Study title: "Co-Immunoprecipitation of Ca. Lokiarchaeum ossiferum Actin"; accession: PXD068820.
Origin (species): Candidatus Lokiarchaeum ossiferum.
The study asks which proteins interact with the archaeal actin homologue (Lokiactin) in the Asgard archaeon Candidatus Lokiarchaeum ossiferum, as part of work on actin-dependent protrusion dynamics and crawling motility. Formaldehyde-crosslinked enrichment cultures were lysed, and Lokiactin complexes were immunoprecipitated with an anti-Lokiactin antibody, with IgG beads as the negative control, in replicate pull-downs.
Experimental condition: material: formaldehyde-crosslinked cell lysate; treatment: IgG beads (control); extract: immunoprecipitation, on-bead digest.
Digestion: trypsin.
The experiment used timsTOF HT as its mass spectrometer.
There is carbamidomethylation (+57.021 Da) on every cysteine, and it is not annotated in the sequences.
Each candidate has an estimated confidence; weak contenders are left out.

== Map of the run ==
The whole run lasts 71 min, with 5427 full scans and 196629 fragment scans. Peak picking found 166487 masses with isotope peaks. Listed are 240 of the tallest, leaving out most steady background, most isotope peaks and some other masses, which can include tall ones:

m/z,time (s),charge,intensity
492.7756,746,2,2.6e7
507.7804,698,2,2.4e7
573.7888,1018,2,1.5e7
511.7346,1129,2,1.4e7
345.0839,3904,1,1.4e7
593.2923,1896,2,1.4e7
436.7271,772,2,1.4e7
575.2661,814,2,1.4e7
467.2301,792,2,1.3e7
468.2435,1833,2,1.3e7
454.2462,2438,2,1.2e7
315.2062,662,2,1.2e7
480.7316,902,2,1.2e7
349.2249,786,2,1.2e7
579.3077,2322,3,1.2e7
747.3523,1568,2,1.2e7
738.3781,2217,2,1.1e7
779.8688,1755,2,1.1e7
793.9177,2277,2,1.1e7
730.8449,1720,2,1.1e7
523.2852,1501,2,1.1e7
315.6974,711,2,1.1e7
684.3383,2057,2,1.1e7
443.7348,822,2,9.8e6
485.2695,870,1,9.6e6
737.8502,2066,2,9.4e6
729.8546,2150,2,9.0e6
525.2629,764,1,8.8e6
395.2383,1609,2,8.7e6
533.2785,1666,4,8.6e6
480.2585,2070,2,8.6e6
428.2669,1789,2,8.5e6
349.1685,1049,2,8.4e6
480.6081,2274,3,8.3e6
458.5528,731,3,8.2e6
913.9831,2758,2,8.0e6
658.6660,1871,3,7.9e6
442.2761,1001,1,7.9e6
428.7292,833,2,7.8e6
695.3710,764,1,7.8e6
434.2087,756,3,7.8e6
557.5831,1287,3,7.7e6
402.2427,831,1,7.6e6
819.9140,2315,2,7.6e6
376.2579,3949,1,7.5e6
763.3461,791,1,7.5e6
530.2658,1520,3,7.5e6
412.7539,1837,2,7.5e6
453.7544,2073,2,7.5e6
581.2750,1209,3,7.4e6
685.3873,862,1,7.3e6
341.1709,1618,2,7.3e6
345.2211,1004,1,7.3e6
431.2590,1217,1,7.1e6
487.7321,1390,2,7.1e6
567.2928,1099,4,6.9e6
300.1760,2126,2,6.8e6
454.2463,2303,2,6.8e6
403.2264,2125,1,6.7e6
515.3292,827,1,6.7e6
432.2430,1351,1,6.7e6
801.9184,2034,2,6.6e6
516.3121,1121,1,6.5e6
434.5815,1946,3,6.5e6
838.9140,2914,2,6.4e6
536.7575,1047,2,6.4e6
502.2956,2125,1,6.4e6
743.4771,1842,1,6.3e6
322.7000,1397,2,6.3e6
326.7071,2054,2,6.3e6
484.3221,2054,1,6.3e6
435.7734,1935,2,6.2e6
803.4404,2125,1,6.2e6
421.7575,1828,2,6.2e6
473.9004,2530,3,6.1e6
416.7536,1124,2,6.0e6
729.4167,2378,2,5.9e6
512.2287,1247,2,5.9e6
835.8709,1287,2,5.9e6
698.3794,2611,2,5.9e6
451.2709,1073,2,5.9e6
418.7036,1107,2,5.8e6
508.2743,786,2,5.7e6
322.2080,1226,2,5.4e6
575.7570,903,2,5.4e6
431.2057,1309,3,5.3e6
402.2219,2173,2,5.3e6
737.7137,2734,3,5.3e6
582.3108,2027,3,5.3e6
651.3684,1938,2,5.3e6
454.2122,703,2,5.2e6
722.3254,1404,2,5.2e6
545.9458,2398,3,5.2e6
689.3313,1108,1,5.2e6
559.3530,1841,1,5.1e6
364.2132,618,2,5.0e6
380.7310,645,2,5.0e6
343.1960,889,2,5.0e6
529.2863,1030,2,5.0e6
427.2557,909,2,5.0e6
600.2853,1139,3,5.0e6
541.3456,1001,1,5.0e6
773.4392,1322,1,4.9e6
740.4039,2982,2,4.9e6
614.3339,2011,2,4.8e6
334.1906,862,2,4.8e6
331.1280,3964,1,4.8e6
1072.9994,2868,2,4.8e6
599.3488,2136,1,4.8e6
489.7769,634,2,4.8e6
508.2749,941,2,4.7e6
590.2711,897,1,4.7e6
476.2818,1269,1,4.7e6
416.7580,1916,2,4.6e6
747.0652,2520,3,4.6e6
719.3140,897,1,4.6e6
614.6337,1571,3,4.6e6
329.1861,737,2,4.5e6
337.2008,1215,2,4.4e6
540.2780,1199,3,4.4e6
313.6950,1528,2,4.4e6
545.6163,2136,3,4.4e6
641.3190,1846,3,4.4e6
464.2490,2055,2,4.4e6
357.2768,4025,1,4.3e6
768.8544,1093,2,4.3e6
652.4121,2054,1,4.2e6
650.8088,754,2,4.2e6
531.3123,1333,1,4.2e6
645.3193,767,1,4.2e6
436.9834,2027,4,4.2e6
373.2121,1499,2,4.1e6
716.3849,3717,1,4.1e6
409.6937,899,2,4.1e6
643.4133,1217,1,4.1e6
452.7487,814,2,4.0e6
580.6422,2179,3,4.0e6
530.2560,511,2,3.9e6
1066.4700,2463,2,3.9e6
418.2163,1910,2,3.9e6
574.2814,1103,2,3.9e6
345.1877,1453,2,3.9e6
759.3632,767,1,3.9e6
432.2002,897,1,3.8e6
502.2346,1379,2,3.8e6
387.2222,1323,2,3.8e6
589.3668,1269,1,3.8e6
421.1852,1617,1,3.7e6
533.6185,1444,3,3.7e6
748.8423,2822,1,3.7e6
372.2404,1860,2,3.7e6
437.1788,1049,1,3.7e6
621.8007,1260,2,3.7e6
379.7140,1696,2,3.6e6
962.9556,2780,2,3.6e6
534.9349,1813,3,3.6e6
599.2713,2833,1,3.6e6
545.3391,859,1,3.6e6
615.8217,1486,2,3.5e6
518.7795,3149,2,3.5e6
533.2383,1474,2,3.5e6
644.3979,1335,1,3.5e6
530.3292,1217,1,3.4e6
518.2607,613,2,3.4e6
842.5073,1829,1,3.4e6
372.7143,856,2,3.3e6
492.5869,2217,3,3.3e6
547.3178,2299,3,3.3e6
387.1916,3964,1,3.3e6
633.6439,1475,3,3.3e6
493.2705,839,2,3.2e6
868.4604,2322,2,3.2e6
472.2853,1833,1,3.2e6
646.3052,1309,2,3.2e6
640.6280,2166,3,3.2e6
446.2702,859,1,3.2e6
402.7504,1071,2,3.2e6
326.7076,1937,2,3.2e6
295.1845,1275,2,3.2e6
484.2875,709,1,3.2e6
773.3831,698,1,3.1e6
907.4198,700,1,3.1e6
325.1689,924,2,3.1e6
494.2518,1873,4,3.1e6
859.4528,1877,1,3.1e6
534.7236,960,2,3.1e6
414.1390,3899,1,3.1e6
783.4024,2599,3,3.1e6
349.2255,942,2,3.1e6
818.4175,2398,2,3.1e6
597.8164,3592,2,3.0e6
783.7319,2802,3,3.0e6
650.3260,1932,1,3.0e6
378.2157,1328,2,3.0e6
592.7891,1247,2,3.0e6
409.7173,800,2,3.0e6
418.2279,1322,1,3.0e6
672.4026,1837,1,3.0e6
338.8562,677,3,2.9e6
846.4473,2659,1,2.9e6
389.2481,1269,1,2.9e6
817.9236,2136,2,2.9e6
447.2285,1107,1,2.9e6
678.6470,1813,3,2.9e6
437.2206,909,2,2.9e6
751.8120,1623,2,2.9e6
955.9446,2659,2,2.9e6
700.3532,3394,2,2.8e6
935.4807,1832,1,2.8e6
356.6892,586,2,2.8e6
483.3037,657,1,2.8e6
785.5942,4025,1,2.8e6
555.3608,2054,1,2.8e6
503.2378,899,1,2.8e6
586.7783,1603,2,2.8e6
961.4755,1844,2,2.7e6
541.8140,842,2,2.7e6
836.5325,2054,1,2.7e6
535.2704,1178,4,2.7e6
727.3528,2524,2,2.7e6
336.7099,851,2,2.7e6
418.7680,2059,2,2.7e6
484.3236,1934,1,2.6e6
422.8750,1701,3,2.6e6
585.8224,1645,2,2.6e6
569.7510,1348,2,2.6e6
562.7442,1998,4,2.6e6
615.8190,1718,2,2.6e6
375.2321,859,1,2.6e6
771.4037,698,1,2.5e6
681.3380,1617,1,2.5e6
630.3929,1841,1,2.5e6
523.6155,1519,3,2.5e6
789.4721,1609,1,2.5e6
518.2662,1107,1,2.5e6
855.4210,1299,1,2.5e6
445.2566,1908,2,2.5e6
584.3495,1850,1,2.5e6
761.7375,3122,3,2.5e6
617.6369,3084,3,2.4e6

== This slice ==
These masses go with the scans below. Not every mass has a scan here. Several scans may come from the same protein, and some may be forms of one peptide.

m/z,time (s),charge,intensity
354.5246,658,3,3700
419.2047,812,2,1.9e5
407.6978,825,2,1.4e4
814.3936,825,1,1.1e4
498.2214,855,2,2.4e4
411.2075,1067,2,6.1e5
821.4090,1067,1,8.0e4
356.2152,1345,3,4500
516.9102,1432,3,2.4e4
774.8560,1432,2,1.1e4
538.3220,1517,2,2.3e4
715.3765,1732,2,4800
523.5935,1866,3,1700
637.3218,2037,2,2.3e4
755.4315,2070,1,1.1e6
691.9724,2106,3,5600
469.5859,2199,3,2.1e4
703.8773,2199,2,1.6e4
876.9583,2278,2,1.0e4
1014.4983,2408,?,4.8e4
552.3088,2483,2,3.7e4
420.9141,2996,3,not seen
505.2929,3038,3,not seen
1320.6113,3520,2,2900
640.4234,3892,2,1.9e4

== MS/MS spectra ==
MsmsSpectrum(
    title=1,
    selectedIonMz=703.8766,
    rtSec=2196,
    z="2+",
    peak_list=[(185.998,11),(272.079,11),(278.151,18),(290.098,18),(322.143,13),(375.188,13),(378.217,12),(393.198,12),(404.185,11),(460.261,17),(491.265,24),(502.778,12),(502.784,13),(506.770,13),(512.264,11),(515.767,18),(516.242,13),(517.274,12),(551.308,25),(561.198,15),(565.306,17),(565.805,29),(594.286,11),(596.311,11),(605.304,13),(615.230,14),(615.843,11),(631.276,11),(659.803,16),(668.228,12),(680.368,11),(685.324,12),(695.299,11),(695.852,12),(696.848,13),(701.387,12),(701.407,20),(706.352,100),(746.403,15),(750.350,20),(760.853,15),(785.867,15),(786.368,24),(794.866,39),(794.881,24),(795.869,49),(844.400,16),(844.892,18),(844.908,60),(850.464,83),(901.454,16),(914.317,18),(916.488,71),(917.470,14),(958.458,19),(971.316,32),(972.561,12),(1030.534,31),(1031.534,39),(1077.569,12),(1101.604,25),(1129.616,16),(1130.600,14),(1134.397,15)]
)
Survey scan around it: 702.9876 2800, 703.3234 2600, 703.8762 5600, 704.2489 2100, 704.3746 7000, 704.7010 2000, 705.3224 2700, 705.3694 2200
Peaks accounted for: 278.151 = y_2 +MK | 491.265 = y_4 +NV | 701.407 = y_6 +PI | 972.561 = y_9 +LGT | 605.304 = b_5 | 706.352 = b_6 +T | 916.488 = b_8 +PI | 1030.534 = b_9 +N | 515.767 = b_9^2 | 1129.616 = b_10 +V | 565.306 = b_10^2 | 786.368 = b_7-17 | 393.198 = b_7-18^2 | 506.770 = b_9-18^2 | 1101.604 = a_10 | 1031.534 = b_9 iso1
Ranked matches:
  YRDLGTPINVMK (very strong, 98%)
Protein: Tungsten-containing aldehyde ferredoxin oxidoreductase (NEF87_000184, A0ABY6HK49)

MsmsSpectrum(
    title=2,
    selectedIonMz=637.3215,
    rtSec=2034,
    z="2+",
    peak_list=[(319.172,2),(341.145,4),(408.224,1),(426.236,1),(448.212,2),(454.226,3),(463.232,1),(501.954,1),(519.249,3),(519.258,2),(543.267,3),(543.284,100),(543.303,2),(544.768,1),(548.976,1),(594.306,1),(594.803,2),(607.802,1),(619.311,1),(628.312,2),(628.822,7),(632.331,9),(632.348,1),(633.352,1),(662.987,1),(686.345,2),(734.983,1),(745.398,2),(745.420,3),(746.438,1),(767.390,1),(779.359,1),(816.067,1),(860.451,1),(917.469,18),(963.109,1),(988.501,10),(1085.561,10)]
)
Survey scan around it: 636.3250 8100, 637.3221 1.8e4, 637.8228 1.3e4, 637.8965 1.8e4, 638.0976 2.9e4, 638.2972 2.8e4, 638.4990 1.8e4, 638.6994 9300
Peaks accounted for: 319.172 = y_3 +GSR | 448.212 = y_4 +E | 519.249 = y_5 +A | 632.331 = y_6 +L | 745.420 = y_7 +I | 860.451 = y_8 +D | 917.469 = y_9 +G | 988.501 = y_10 +A | 1085.561 = y_11 +P | 543.284 = y_11^2 | 628.312 = precursor-18^2 | 628.822 = precursor-17^2 | 341.145 = int(PAGD) | 454.226 = int(PAGDI)
Ranked matches:
  STPAGDILAEGSR (very strong, 99%)
Protein: Tungsten-containing aldehyde ferredoxin oxidoreductase (NEF87_000184, A0ABY6HK49)

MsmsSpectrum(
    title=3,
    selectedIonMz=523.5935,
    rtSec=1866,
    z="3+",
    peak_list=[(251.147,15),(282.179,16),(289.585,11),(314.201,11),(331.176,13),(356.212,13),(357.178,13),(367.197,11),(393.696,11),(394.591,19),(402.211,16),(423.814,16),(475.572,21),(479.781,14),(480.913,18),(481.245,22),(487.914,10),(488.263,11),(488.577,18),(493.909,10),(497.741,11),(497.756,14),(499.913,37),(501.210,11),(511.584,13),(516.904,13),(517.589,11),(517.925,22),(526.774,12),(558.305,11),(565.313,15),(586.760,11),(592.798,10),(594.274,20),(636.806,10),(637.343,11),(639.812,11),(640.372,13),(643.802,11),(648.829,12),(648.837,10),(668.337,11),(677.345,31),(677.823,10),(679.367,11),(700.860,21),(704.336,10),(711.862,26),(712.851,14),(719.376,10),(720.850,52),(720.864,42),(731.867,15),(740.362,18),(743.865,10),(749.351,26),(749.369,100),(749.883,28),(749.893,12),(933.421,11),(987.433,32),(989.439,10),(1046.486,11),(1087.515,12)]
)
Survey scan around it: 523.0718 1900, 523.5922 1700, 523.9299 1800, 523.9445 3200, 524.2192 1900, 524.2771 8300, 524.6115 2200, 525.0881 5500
Peaks accounted for: 933.421 = y_7 | 648.829 = y_10^2 +LHI | 677.345 = y_11^2 +G | 720.864 = y_12^2 +S | 749.369 = y_13^2 +G | 499.913 = y_13^3 | 668.337 = y_11-18^2 | 711.862 = y_12-18^2 | 740.362 = y_13-18^2 | 517.589 = precursor-18^3 | 517.925 = precursor-17^3
Ranked matches:
  AGSGLHIHEYLEDK (strong, 90%)
Protein: Glutamine synthetase (NEF87_001499, A0ABY6HRL2)

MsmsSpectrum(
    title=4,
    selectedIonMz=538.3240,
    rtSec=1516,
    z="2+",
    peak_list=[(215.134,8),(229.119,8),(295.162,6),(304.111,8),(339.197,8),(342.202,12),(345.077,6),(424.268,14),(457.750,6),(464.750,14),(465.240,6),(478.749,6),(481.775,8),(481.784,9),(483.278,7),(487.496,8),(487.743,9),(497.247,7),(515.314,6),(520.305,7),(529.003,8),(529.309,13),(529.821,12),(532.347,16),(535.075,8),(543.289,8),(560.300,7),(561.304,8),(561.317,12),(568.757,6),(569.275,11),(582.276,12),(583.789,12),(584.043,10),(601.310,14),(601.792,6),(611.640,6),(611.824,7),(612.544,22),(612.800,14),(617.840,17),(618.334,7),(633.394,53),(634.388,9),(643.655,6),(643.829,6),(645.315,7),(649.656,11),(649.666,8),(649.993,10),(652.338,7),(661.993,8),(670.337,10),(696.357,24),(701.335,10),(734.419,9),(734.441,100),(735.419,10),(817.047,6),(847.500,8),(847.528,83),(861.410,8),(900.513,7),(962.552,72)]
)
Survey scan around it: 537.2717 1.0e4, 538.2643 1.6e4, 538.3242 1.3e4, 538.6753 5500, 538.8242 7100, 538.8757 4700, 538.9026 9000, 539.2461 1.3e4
Peaks accounted for: 532.347 = y_5 | 633.394 = y_6 +T | 734.441 = y_7 +T | 847.528 = y_8 +L | 424.268 = y_8^2 | 962.552 = y_9 +D | 481.775 = y_9^2 | 229.119 = b_2 +ID | 342.202 = b_3 +L | 601.310 = b_6 +TTG | 515.314 = y_5-17 | 529.309 = precursor-18^2
Ranked matches:
  IDLTTGTVKK (very strong, 99%)
Protein: Tungsten-containing aldehyde ferredoxin oxidoreductase (NEF87_000184, A0ABY6HK49)

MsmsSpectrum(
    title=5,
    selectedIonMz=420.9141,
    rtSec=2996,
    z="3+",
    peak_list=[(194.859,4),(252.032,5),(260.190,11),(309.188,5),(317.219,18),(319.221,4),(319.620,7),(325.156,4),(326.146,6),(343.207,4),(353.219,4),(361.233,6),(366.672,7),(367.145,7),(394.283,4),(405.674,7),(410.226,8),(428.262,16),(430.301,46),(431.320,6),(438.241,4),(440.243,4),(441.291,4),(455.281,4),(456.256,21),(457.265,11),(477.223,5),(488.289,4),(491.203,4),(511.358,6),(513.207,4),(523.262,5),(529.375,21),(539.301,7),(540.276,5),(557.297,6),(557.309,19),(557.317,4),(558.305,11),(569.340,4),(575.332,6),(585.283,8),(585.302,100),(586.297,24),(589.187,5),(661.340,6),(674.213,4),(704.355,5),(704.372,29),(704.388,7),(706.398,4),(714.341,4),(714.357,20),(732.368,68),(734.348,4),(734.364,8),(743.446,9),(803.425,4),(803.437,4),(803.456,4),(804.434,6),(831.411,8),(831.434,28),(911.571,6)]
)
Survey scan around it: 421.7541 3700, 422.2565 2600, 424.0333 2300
Peaks accounted for: 317.219 = y_3 +GKI | 430.301 = y_4 +I | 529.375 = y_5 +V | 488.289 = y_9^2 | 456.256 = b_4 | 585.302 = b_5 +E | 732.368 = b_6 +F | 831.434 = b_7 +V | 325.156 = b_3-18 | 326.146 = b_3-17 | 438.241 = b_4-18 | 714.357 = b_6-18 | 428.262 = a_4 | 704.372 = a_6 | 803.437 = a_7
Ranked matches:
  ERGLEFVIGKI (very strong, 99%)
Protein: Tungsten-containing aldehyde ferredoxin oxidoreductase (NEF87_000184, A0ABY6HK49)

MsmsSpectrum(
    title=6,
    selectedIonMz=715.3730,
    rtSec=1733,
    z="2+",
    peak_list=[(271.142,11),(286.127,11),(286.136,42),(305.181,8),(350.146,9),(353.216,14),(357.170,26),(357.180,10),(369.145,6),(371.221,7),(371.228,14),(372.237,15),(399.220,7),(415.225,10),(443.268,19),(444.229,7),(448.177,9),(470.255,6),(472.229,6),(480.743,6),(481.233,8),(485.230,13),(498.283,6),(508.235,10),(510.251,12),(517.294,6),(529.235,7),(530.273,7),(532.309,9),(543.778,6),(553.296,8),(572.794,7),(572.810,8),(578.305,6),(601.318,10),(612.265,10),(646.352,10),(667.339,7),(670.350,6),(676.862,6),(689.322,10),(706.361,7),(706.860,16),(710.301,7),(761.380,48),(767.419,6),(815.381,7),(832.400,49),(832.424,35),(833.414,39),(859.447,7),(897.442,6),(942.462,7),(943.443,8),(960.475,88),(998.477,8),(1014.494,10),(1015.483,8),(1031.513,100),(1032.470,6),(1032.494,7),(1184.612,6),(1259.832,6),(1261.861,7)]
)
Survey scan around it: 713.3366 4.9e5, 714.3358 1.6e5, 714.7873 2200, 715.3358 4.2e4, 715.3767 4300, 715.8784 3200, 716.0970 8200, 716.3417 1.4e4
Peaks accounted for: 305.181 = y_3 +TGK | 532.309 = y_5 +VQ | 646.352 = y_6 +N | 761.380 = y_7 +D | 832.424 = y_8 +A | 960.475 = y_9 +Q | 480.743 = y_9^2 | 1031.513 = y_10 +A | 572.794 = y_11^2 +L | 601.318 = y_12^2 +G | 286.136 = b_3 +LDG | 399.220 = b_4 +L | 470.255 = b_5 +A | 415.225 = y_4-18 | 815.381 = y_8-17 | 942.462 = y_9-18 | 943.443 = y_9-17 | 472.229 = y_9-17^2 | 1014.494 = y_10-17 | 1184.612 = y_12-17 | 371.228 = a_4 | 706.361 = precursor-18^2 | 706.860 = precursor-17^2 | 271.142 = int(AQA)
Ranked matches:
  LDGLAQADNVQTGK (very strong, 99%)
Protein: Glutamine synthetase (NEF87_001499, A0ABY6HRL2)

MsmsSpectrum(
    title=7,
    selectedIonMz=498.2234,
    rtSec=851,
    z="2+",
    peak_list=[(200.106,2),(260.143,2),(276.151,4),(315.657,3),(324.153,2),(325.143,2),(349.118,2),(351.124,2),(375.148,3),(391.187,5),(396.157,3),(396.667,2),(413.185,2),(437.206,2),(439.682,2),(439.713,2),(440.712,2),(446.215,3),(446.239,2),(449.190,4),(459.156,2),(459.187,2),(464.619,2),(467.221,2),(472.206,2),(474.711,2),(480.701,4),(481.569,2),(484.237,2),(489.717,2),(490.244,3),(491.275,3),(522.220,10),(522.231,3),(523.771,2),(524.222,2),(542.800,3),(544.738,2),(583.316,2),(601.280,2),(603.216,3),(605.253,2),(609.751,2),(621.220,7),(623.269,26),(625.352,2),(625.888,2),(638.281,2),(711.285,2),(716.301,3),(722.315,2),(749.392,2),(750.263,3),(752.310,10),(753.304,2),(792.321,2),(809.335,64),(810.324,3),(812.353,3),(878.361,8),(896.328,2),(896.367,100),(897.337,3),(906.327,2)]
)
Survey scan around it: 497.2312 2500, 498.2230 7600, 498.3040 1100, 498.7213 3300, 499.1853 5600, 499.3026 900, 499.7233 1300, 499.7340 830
Peaks accounted for: 276.151 = y_2 +EK | 391.187 = y_3 +D | 522.220 = y_4 +M | 623.269 = y_5 +T | 752.310 = y_6 +E | 809.335 = y_7 +G | 896.367 = y_8 +S | 605.253 = b_6 | 792.321 = y_7-17 | 878.361 = y_8-18 | 439.682 = y_8-18^2 | 489.717 = precursor-17^2 | 375.148 = int(SGET)
Ranked matches:
  VSGETMDEK (very strong, 99%)
Protein: Tungsten-containing aldehyde ferredoxin oxidoreductase (NEF87_000184, A0ABY6HK49)

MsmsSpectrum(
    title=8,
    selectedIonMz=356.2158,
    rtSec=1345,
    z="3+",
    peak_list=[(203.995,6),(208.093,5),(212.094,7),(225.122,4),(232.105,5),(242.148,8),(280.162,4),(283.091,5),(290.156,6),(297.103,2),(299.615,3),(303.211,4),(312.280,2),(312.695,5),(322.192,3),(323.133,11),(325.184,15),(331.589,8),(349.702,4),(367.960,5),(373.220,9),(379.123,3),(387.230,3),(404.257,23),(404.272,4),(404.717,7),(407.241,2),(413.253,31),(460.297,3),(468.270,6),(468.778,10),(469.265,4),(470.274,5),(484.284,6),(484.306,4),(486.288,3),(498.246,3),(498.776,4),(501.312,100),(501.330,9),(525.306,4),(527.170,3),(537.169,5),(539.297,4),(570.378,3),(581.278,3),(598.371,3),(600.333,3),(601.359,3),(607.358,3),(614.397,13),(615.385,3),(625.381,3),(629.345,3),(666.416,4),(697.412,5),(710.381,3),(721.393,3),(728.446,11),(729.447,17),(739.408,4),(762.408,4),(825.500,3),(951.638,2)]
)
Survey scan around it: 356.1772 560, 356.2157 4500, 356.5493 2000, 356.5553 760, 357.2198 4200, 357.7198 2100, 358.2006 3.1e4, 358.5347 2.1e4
Peaks accounted for: 303.211 = y_2 +RK | 404.257 = y_3 +T | 501.312 = y_4 +P | 614.397 = y_5 +I | 728.446 = y_6 +N | 825.500 = y_7 +P | 413.253 = y_7^2 | 242.148 = b_2 +IQ | 387.230 = y_3-17 | 484.284 = y_4-17 | 468.270 = y_8-18^2 | 225.122 = b_2-17 | 325.184 = int(PNI)
Ranked matches:
  IQPNIPTRK (very strong, 99%)
Protein: Glutamine synthetase (NEF87_001499, A0ABY6HRL2)

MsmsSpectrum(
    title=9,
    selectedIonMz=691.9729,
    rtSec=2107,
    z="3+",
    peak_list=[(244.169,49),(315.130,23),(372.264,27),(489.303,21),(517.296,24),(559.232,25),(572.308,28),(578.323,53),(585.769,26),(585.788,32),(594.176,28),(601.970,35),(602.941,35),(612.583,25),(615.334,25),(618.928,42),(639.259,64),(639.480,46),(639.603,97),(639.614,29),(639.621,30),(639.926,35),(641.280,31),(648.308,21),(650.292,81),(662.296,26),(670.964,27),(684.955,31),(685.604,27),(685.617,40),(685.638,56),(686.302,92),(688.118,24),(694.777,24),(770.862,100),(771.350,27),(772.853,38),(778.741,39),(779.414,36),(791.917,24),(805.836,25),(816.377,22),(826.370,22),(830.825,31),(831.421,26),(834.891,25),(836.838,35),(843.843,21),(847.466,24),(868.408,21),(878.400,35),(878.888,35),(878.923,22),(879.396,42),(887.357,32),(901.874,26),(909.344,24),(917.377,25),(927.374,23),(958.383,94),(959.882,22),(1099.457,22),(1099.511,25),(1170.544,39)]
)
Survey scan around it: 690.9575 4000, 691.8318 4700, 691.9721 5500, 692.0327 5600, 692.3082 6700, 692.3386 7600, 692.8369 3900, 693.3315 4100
Peaks accounted for: 244.169 = y_2 +PK | 1099.511 = y_9 | 1170.544 = y_10 +A | 585.769 = y_10^2 | 770.862 = y_13^2 +CPI | 834.891 = y_14^2 +Q | 878.400 = y_15^2 +S | 830.825 = b_14^2 | 826.370 = y_14-17^2 | 958.383 = b_9-17 | 686.302 = precursor-17^3
Ranked matches:
  TGCSQCPIACDHLCGIPK (strong, 90%)
Protein: Tungsten-containing aldehyde ferredoxin oxidoreductase (NEF87_000184, A0ABY6HK49)

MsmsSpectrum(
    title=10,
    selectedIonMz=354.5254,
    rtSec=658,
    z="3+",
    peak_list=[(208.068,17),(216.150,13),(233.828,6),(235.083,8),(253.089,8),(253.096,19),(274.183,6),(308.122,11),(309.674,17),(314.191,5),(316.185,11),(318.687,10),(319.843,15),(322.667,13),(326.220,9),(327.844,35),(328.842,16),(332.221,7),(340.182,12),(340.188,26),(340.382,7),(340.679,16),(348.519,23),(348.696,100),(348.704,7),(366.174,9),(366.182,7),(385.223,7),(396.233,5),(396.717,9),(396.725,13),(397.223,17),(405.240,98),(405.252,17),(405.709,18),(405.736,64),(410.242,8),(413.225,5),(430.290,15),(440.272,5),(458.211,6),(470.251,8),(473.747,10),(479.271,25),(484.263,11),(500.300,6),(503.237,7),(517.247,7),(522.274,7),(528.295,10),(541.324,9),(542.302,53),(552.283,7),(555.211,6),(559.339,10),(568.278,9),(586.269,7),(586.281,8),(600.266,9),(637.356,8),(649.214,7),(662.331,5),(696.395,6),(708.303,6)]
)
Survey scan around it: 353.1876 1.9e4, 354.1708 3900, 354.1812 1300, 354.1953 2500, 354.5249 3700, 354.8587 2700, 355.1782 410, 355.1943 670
Peaks accounted for: 430.290 = y_3 +VRR | 559.339 = y_4 +E | 696.395 = y_5 +H | 348.696 = y_5^2 | 405.240 = y_6^2 +L | 316.185 = y_7^3 +H | 253.096 = b_2 +DH | 366.174 = b_3 +L | 503.237 = b_4 +H | 314.191 = y_2-17 | 541.324 = y_4-18 | 542.302 = y_4-17 | 340.188 = y_5-17^2 | 396.233 = y_6-18^2 | 396.725 = y_6-17^2 | 235.083 = b_2-18 | 348.519 = precursor-18^3 | 385.223 = int(EVR)
Ranked matches:
  DHLHEVRR (strong, 95%)
Protein: Glutamine synthetase (NEF87_001499, A0ABY6HRL2)

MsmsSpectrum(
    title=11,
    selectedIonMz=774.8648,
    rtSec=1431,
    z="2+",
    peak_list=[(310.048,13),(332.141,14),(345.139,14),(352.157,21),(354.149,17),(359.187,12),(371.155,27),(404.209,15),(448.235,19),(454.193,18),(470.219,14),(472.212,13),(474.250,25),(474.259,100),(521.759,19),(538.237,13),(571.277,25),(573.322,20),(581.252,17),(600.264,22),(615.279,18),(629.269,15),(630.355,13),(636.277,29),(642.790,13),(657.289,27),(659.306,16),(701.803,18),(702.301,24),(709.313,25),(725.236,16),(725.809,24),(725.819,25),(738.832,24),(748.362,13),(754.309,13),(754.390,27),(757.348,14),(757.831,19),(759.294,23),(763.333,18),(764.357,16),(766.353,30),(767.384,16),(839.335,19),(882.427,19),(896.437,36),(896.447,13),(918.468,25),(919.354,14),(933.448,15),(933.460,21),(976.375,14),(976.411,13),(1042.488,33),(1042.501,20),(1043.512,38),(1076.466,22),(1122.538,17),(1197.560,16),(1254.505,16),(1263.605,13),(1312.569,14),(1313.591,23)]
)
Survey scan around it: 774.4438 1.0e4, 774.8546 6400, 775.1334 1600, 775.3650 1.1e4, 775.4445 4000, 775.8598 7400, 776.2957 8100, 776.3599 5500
Peaks accounted for: 474.259 = y_4 | 573.322 = y_5 +V | 630.355 = y_6 +G | 896.447 = y_8 +EH | 1197.560 = y_10 +WD | 1312.569 = y_11 +D | 352.157 = b_3 +VHD | 538.237 = b_4 +W | 919.354 = b_7 +DEH | 976.375 = b_8 +G | 701.803 = b_12^2 | 359.187 = y_3-18 | 766.353 = precursor-17^2 | 702.301 = b_12^2 iso1
Ranked matches:
  VHDWDEHGVPTEK (very strong, 99%)
Protein: Tungsten-containing aldehyde ferredoxin oxidoreductase (NEF87_000184, A0ABY6HK49)

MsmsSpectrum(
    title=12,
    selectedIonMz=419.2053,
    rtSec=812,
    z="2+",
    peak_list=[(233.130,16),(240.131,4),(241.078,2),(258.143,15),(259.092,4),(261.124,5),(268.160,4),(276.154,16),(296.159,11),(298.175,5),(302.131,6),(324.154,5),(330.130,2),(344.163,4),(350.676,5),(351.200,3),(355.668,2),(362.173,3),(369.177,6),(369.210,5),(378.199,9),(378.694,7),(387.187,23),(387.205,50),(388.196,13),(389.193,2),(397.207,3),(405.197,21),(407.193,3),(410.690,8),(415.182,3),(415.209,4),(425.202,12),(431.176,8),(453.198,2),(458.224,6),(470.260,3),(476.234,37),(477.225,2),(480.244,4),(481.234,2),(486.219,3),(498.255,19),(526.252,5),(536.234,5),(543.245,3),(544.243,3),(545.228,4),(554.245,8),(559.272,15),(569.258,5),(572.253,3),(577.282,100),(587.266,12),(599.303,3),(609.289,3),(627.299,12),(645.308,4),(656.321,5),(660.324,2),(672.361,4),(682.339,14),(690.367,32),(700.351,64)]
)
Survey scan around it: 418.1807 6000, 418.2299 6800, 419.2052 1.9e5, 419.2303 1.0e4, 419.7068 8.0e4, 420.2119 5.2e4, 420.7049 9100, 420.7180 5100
Peaks accounted for: 276.154 = y_2 +EK | 405.197 = y_3 +E | 476.234 = y_4 +A | 577.282 = y_5 +T | 690.367 = y_6 +L | 261.124 = b_2 +M(+15.99)L | 362.173 = b_3 +T | 258.143 = y_2-18 | 387.187 = y_3-18 | 458.224 = y_4-18 | 559.272 = y_5-18 | 672.361 = y_6-18 | 298.175 = b_3-64 | 344.163 = b_3-18 | 369.210 = b_4-64 | 498.255 = b_5-64 | 544.243 = b_5-18 | 627.299 = b_6-64 | 233.130 = a_2 | 387.205 = precursor-64^2 | 410.690 = precursor-17^2 | 259.092 = int(EE) | 302.131 = int(TAE) | 330.130 = int(AEE) | 431.176 = int(TAEE)
Ranked matches:
  M(+15.99)LTAEEK (very strong, 99%)
Protein: Hemoglobin subunit beta (HBB, P02070, Bos taurus) (or a close relative), a common contaminant

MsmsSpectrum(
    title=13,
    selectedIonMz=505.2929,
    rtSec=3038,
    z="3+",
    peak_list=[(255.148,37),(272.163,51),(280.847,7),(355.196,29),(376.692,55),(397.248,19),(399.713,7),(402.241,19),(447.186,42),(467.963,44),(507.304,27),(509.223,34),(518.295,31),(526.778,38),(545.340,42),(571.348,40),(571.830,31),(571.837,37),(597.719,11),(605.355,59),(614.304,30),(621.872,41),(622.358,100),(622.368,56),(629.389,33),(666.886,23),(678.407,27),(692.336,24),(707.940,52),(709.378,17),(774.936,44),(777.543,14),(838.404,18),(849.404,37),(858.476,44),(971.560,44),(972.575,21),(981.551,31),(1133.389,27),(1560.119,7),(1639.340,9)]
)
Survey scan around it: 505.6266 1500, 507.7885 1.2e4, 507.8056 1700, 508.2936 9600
Peaks accounted for: 858.476 = y_7 | 971.560 = y_8 +L | 571.348 = y_10^2 +GL | 621.872 = y_11^2 +T | 678.407 = y_12^2 +L | 272.163 = b_3 +TGL | 355.196 = b_4-18 | 981.551 = b_10-17 | 622.368 = y_11^2 iso1
Ranked matches:
  TGLTGLLNDLNVRK (strong, 90%)
Protein: nicotinamidase (NEF87_004546, A0ABY6HY33)

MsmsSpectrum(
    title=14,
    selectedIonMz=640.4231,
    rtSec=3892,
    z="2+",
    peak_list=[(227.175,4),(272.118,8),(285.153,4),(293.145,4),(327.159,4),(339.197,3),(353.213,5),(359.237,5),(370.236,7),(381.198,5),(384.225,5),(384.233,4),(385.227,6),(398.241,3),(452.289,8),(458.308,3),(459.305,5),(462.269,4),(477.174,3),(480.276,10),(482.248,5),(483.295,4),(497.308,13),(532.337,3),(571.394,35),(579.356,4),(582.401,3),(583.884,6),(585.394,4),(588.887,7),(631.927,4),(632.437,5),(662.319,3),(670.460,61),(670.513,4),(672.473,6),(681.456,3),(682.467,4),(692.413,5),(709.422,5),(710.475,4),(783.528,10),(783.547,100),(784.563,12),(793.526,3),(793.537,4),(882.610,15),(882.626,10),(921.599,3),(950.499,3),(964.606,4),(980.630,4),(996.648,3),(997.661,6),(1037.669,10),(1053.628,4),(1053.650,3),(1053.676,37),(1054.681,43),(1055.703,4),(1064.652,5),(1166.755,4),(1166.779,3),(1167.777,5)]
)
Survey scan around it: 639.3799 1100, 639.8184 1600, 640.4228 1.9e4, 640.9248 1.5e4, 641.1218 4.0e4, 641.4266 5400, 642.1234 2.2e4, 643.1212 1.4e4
Peaks accounted for: nothing assigned
Ranked matches: no confident match

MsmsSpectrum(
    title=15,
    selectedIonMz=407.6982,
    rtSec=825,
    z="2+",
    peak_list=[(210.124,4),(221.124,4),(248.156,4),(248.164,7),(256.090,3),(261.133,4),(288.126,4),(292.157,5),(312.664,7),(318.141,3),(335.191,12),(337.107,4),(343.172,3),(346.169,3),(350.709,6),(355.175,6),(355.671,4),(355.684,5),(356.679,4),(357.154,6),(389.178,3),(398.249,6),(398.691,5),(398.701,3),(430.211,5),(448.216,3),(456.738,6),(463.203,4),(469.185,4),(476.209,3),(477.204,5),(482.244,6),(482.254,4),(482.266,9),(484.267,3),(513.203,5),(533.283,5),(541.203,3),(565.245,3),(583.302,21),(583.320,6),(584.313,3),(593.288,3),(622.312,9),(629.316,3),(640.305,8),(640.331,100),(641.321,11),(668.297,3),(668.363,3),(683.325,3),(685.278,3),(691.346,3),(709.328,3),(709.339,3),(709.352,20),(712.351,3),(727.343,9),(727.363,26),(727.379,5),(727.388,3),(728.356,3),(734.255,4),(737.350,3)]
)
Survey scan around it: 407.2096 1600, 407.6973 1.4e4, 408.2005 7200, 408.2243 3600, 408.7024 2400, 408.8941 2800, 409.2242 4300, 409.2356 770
Peaks accounted for: 248.164 = y_2 +TK | 335.191 = y_3 +S | 482.266 = y_4 +F | 583.302 = y_5 +T | 292.157 = y_5^2 | 640.331 = y_6 +G | 727.363 = y_7 +S | 668.297 = b_7 | 622.312 = y_6-18 | 709.352 = y_7-18 | 355.175 = y_7-18^2 | 355.671 = y_7-17^2 | 398.691 = precursor-18^2
Ranked matches:
  SSGTFSTK (very strong, 99%)
Protein: Alpha-2-macroglobulin (A2M, Q7SIH1, Bos taurus), a common contaminant

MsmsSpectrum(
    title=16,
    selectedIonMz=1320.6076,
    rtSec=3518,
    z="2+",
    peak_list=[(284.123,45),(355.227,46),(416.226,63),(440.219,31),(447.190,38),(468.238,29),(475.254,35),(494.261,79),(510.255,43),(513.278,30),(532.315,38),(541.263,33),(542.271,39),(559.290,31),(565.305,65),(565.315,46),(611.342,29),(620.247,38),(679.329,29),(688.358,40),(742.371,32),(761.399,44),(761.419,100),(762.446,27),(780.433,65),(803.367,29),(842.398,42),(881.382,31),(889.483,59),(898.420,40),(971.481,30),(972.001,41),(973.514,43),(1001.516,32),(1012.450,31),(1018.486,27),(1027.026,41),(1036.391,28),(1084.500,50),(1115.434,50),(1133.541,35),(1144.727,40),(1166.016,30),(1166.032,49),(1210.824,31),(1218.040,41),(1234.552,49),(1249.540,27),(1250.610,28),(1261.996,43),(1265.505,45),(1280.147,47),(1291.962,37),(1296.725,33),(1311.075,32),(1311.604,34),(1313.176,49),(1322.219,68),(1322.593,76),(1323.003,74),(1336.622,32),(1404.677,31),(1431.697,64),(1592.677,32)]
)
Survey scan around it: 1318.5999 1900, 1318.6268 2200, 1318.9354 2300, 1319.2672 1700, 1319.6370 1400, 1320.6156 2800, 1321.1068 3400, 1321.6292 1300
Peaks accounted for: 494.261 = y_4 | 565.305 = y_5 +A | 761.419 = y_7 +PV | 889.483 = y_8 +Q | 803.367 = b_6 | 898.420 = b_7-18 | 1084.500 = b_9-18 | 1311.604 = precursor-18^2
Ranked matches:
  FYYLTDLGEECSLCQPVAAEFK (weak, 60%)
  anything else (weak, 40%)
Protein: Glycoside hydrolase family 38 central domain-containing protein (NEF87_001227, A0ABY6HN65), if the peptide is right

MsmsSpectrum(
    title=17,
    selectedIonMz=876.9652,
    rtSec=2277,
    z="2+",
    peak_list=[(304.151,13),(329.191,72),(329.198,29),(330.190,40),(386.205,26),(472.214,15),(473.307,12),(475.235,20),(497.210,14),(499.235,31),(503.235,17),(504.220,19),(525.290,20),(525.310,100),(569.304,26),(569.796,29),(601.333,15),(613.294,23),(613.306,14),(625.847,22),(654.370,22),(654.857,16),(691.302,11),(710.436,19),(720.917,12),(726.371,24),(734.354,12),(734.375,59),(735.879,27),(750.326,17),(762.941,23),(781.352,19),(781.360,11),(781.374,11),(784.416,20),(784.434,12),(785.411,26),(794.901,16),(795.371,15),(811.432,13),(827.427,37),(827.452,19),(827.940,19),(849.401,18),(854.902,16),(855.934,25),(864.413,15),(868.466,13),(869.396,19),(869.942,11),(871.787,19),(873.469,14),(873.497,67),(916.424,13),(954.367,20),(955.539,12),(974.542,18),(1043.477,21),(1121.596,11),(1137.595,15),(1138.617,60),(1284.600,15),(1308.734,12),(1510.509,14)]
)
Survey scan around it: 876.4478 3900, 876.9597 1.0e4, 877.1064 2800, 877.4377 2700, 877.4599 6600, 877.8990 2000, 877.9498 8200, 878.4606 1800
Peaks accounted for: 329.191 = y_3 +PGR | 525.310 = y_5 +PV | 710.436 = y_7 +GK | 873.497 = y_8 +Y | 974.542 = y_9 +T | 1137.595 = y_10 +Y | 569.304 = y_10^2 | 625.847 = y_11^2 +L | 654.370 = y_12^2 +G | 734.375 = y_13^2 +C | 827.427 = y_15^2 +SV | 503.235 = b_5 | 1043.477 = b_9 | 475.235 = a_5
Ranked matches:
  VSVCGLYTYGKPVPGR (very strong, 99%)
Protein: Alpha-2-macroglobulin (A2M, Q7SIH1, Bos taurus), a common contaminant

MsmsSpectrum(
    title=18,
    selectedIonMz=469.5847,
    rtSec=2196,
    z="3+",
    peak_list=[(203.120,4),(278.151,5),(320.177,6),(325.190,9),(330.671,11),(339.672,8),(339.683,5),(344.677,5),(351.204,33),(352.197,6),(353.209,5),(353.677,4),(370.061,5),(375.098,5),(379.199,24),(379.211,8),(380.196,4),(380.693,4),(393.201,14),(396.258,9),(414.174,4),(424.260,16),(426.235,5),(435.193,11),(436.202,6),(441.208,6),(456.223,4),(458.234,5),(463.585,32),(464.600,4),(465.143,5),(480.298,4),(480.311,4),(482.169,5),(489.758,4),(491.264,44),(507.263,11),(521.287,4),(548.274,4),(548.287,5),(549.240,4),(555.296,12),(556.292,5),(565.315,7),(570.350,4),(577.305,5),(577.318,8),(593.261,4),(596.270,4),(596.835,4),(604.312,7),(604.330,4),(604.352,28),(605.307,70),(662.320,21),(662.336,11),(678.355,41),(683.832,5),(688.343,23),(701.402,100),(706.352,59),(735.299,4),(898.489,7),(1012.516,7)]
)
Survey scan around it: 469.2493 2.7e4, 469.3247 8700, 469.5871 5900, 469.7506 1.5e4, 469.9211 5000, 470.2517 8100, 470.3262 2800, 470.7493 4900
The same neutral mass as scan 1, at another charge and at about the same time. Shared peaks include that scan's b_5, b_6, y_2, y_4 and y_6.
Peaks accounted for: 278.151 = y_2 +MK | 491.264 = y_4 +NV | 604.352 = y_5 +I | 701.402 = y_6 +P | 351.204 = y_6^2 | 320.177 = b_2 +YR | 435.193 = b_3 +D | 548.287 = b_4 +L | 605.307 = b_5 +G | 706.352 = b_6 +T | 353.677 = b_6^2 | 688.343 = b_6-18 | 344.677 = b_6-18^2 | 393.201 = b_7-18^2 | 898.489 = b_8-18 | 1012.516 = b_9-18 | 507.263 = b_9-17^2 | 556.292 = b_10-18^2 | 678.355 = a_6 | 463.585 = precursor-18^3 | 325.190 = int(PIN) | 426.235 = int(TPIN) | 555.296 = int(PINVM)
Ranked matches:
  YRDLGTPINVMK (very strong, 99%)
Protein: Tungsten-containing aldehyde ferredoxin oxidoreductase (NEF87_000184, A0ABY6HK49)

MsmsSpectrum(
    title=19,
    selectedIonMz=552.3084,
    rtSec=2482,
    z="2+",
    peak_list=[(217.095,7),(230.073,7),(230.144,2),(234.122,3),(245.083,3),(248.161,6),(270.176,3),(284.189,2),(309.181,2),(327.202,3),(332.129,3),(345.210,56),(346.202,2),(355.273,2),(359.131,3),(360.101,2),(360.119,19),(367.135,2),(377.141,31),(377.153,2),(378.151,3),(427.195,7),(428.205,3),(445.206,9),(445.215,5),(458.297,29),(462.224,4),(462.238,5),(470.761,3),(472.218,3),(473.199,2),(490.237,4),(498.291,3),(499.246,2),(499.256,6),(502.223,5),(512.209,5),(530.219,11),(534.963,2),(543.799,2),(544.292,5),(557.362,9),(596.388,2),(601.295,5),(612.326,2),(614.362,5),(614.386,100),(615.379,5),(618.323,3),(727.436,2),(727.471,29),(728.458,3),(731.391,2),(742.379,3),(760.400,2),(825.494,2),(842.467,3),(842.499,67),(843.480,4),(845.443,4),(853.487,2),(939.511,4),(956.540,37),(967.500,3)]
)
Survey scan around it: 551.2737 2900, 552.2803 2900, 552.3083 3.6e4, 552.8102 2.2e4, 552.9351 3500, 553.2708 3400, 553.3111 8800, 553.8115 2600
Peaks accounted for: 248.161 = y_2 +TK | 345.210 = y_3 +P | 458.297 = y_4 +L | 557.362 = y_5 +V | 614.386 = y_6 +G | 727.471 = y_7 +L | 842.499 = y_8 +D | 956.540 = y_9 +N | 377.141 = b_3 +FND | 490.237 = b_4 +L | 327.202 = y_3-18 | 359.131 = b_3-18 | 360.119 = b_3-17 | 472.218 = b_4-18 | 473.199 = b_4-17 | 530.219 = b_5-17 | 742.379 = b_7-17 | 234.122 = a_2 | 462.238 = a_4 | 543.799 = precursor-17^2
Ranked matches:
  FNDLGVLPTK (very strong, 99%)
Protein: Tungsten-containing aldehyde ferredoxin oxidoreductase (NEF87_000184, A0ABY6HK49)

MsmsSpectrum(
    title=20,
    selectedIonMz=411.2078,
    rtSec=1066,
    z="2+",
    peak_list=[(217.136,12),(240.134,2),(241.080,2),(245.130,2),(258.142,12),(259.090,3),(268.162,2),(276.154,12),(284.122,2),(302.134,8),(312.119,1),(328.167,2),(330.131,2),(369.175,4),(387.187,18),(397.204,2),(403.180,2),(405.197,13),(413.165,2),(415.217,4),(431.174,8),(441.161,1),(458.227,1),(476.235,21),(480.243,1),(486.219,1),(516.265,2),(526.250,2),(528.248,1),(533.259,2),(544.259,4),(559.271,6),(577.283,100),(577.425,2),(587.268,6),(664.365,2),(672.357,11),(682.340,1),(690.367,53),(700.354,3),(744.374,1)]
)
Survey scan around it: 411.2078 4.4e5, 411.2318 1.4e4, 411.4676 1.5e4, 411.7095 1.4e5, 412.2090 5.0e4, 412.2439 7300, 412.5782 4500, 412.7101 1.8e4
Against scan 12, this peptide measures about 16.00 Da lighter. The peaks in common include scan 12's y_2, y_3, y_4, y_5 and y_6. Moved by the same mass: that scan's b_2 to 245.130.
Peaks accounted for: 276.154 = y_2 +EK | 405.197 = y_3 +E | 476.235 = y_4 +A | 577.283 = y_5 +T | 690.367 = y_6 +L | 245.130 = b_2 +ML | 258.142 = y_2-18 | 387.187 = y_3-18 | 458.227 = y_4-18 | 559.271 = y_5-18 | 672.357 = y_6-18 | 328.167 = b_3-18 | 528.248 = b_5-18 | 217.136 = a_2 | 241.080 = int(EE-18) | 259.090 = int(EE) | 284.122 = int(TAE-18) | 302.134 = int(TAE) | 312.119 = int(AEE-18) | 330.131 = int(AEE) | 415.217 = int(LTAE) | 431.174 = int(TAEE)
Ranked matches:
  MLTAEEK (very strong, 99%)
Protein: Hemoglobin subunit beta (HBB, P02070, Bos taurus) (or a close relative), a common contaminant

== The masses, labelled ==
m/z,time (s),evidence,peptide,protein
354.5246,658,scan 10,DHLHEVRR,Glutamine synthetase (A0ABY6HRL2)
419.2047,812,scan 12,M(+15.99)LTAEEK,"HBB of Bos taurus (or a close relative), a contaminant"
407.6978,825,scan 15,SSGTFSTK,"A2M of Bos taurus, a contaminant"
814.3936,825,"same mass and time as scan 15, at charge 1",SSGTFSTK,"A2M of Bos taurus, a contaminant"
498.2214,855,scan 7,VSGETMDEK,Tungsten-containing aldehyde ferredoxin oxidoreductase (A0ABY6HK49)
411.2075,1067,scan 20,MLTAEEK,"HBB of Bos taurus (or a close relative), a contaminant"
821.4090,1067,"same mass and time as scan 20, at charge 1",MLTAEEK,"HBB of Bos taurus (or a close relative), a contaminant"
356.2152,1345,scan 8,IQPNIPTRK,Glutamine synthetase (A0ABY6HRL2)
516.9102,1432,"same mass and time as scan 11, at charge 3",VHDWDEHGVPTEK,Tungsten-containing aldehyde ferredoxin oxidoreductase (A0ABY6HK49)
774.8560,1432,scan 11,VHDWDEHGVPTEK,Tungsten-containing aldehyde ferredoxin oxidoreductase (A0ABY6HK49)
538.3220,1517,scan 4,IDLTTGTVKK,Tungsten-containing aldehyde ferredoxin oxidoreductase (A0ABY6HK49)
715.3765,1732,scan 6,LDGLAQADNVQTGK,Glutamine synthetase (A0ABY6HRL2)
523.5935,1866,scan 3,AGSGLHIHEYLEDK,Glutamine synthetase (A0ABY6HRL2)
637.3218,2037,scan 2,STPAGDILAEGSR,Tungsten-containing aldehyde ferredoxin oxidoreductase (A0ABY6HK49)
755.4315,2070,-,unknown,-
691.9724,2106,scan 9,TGCSQCPIACDHLCGIPK,Tungsten-containing aldehyde ferredoxin oxidoreductase (A0ABY6HK49)
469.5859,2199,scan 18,YRDLGTPINVMK,Tungsten-containing aldehyde ferredoxin oxidoreductase (A0ABY6HK49)
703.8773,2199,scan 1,YRDLGTPINVMK,Tungsten-containing aldehyde ferredoxin oxidoreductase (A0ABY6HK49)
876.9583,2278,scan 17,VSVCGLYTYGKPVPGR,"A2M of Bos taurus, a contaminant"
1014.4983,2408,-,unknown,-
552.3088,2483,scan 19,FNDLGVLPTK,Tungsten-containing aldehyde ferredoxin oxidoreductase (A0ABY6HK49)
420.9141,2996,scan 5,ERGLEFVIGKI,Tungsten-containing aldehyde ferredoxin oxidoreductase (A0ABY6HK49)
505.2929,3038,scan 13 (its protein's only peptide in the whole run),TGLTGLLNDLNVRK,nicotinamidase (A0ABY6HY33) (rests on one peptide)
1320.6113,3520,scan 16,FYYLTDLGEECSLCQPVAAEFK (uncertain),"Glycoside hydrolase family 38 central domain-containing protein (A0ABY6HN65), if the peptide is right"
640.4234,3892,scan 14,unknown,-

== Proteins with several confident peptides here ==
- Scans 1, 2, 4, 5, 7, 9, 11, 18 and 19: 8 peptides of Tungsten-containing aldehyde ferredoxin oxidoreductase (NEF87_000184, A0ABY6HK49). These scans cover residues 12-21, 238-259, 272-280, 286-303, 402-414, 602-614 and 618-628 of its 628 residues.
- Scans 3, 6, 8 and 10: 4 peptides of Glutamine synthetase (NEF87_001499, A0ABY6HRL2). These scans cover residues 147-154, 188-201, 226-239 and 345-353 of its 431 residues.
- Scans 15 and 17: 2 peptides of Alpha-2-macroglobulin (A2M, Q7SIH1, Bos taurus), a common contaminant. These scans cover residues 248-263 and 1319-1326 of its 1510 residues.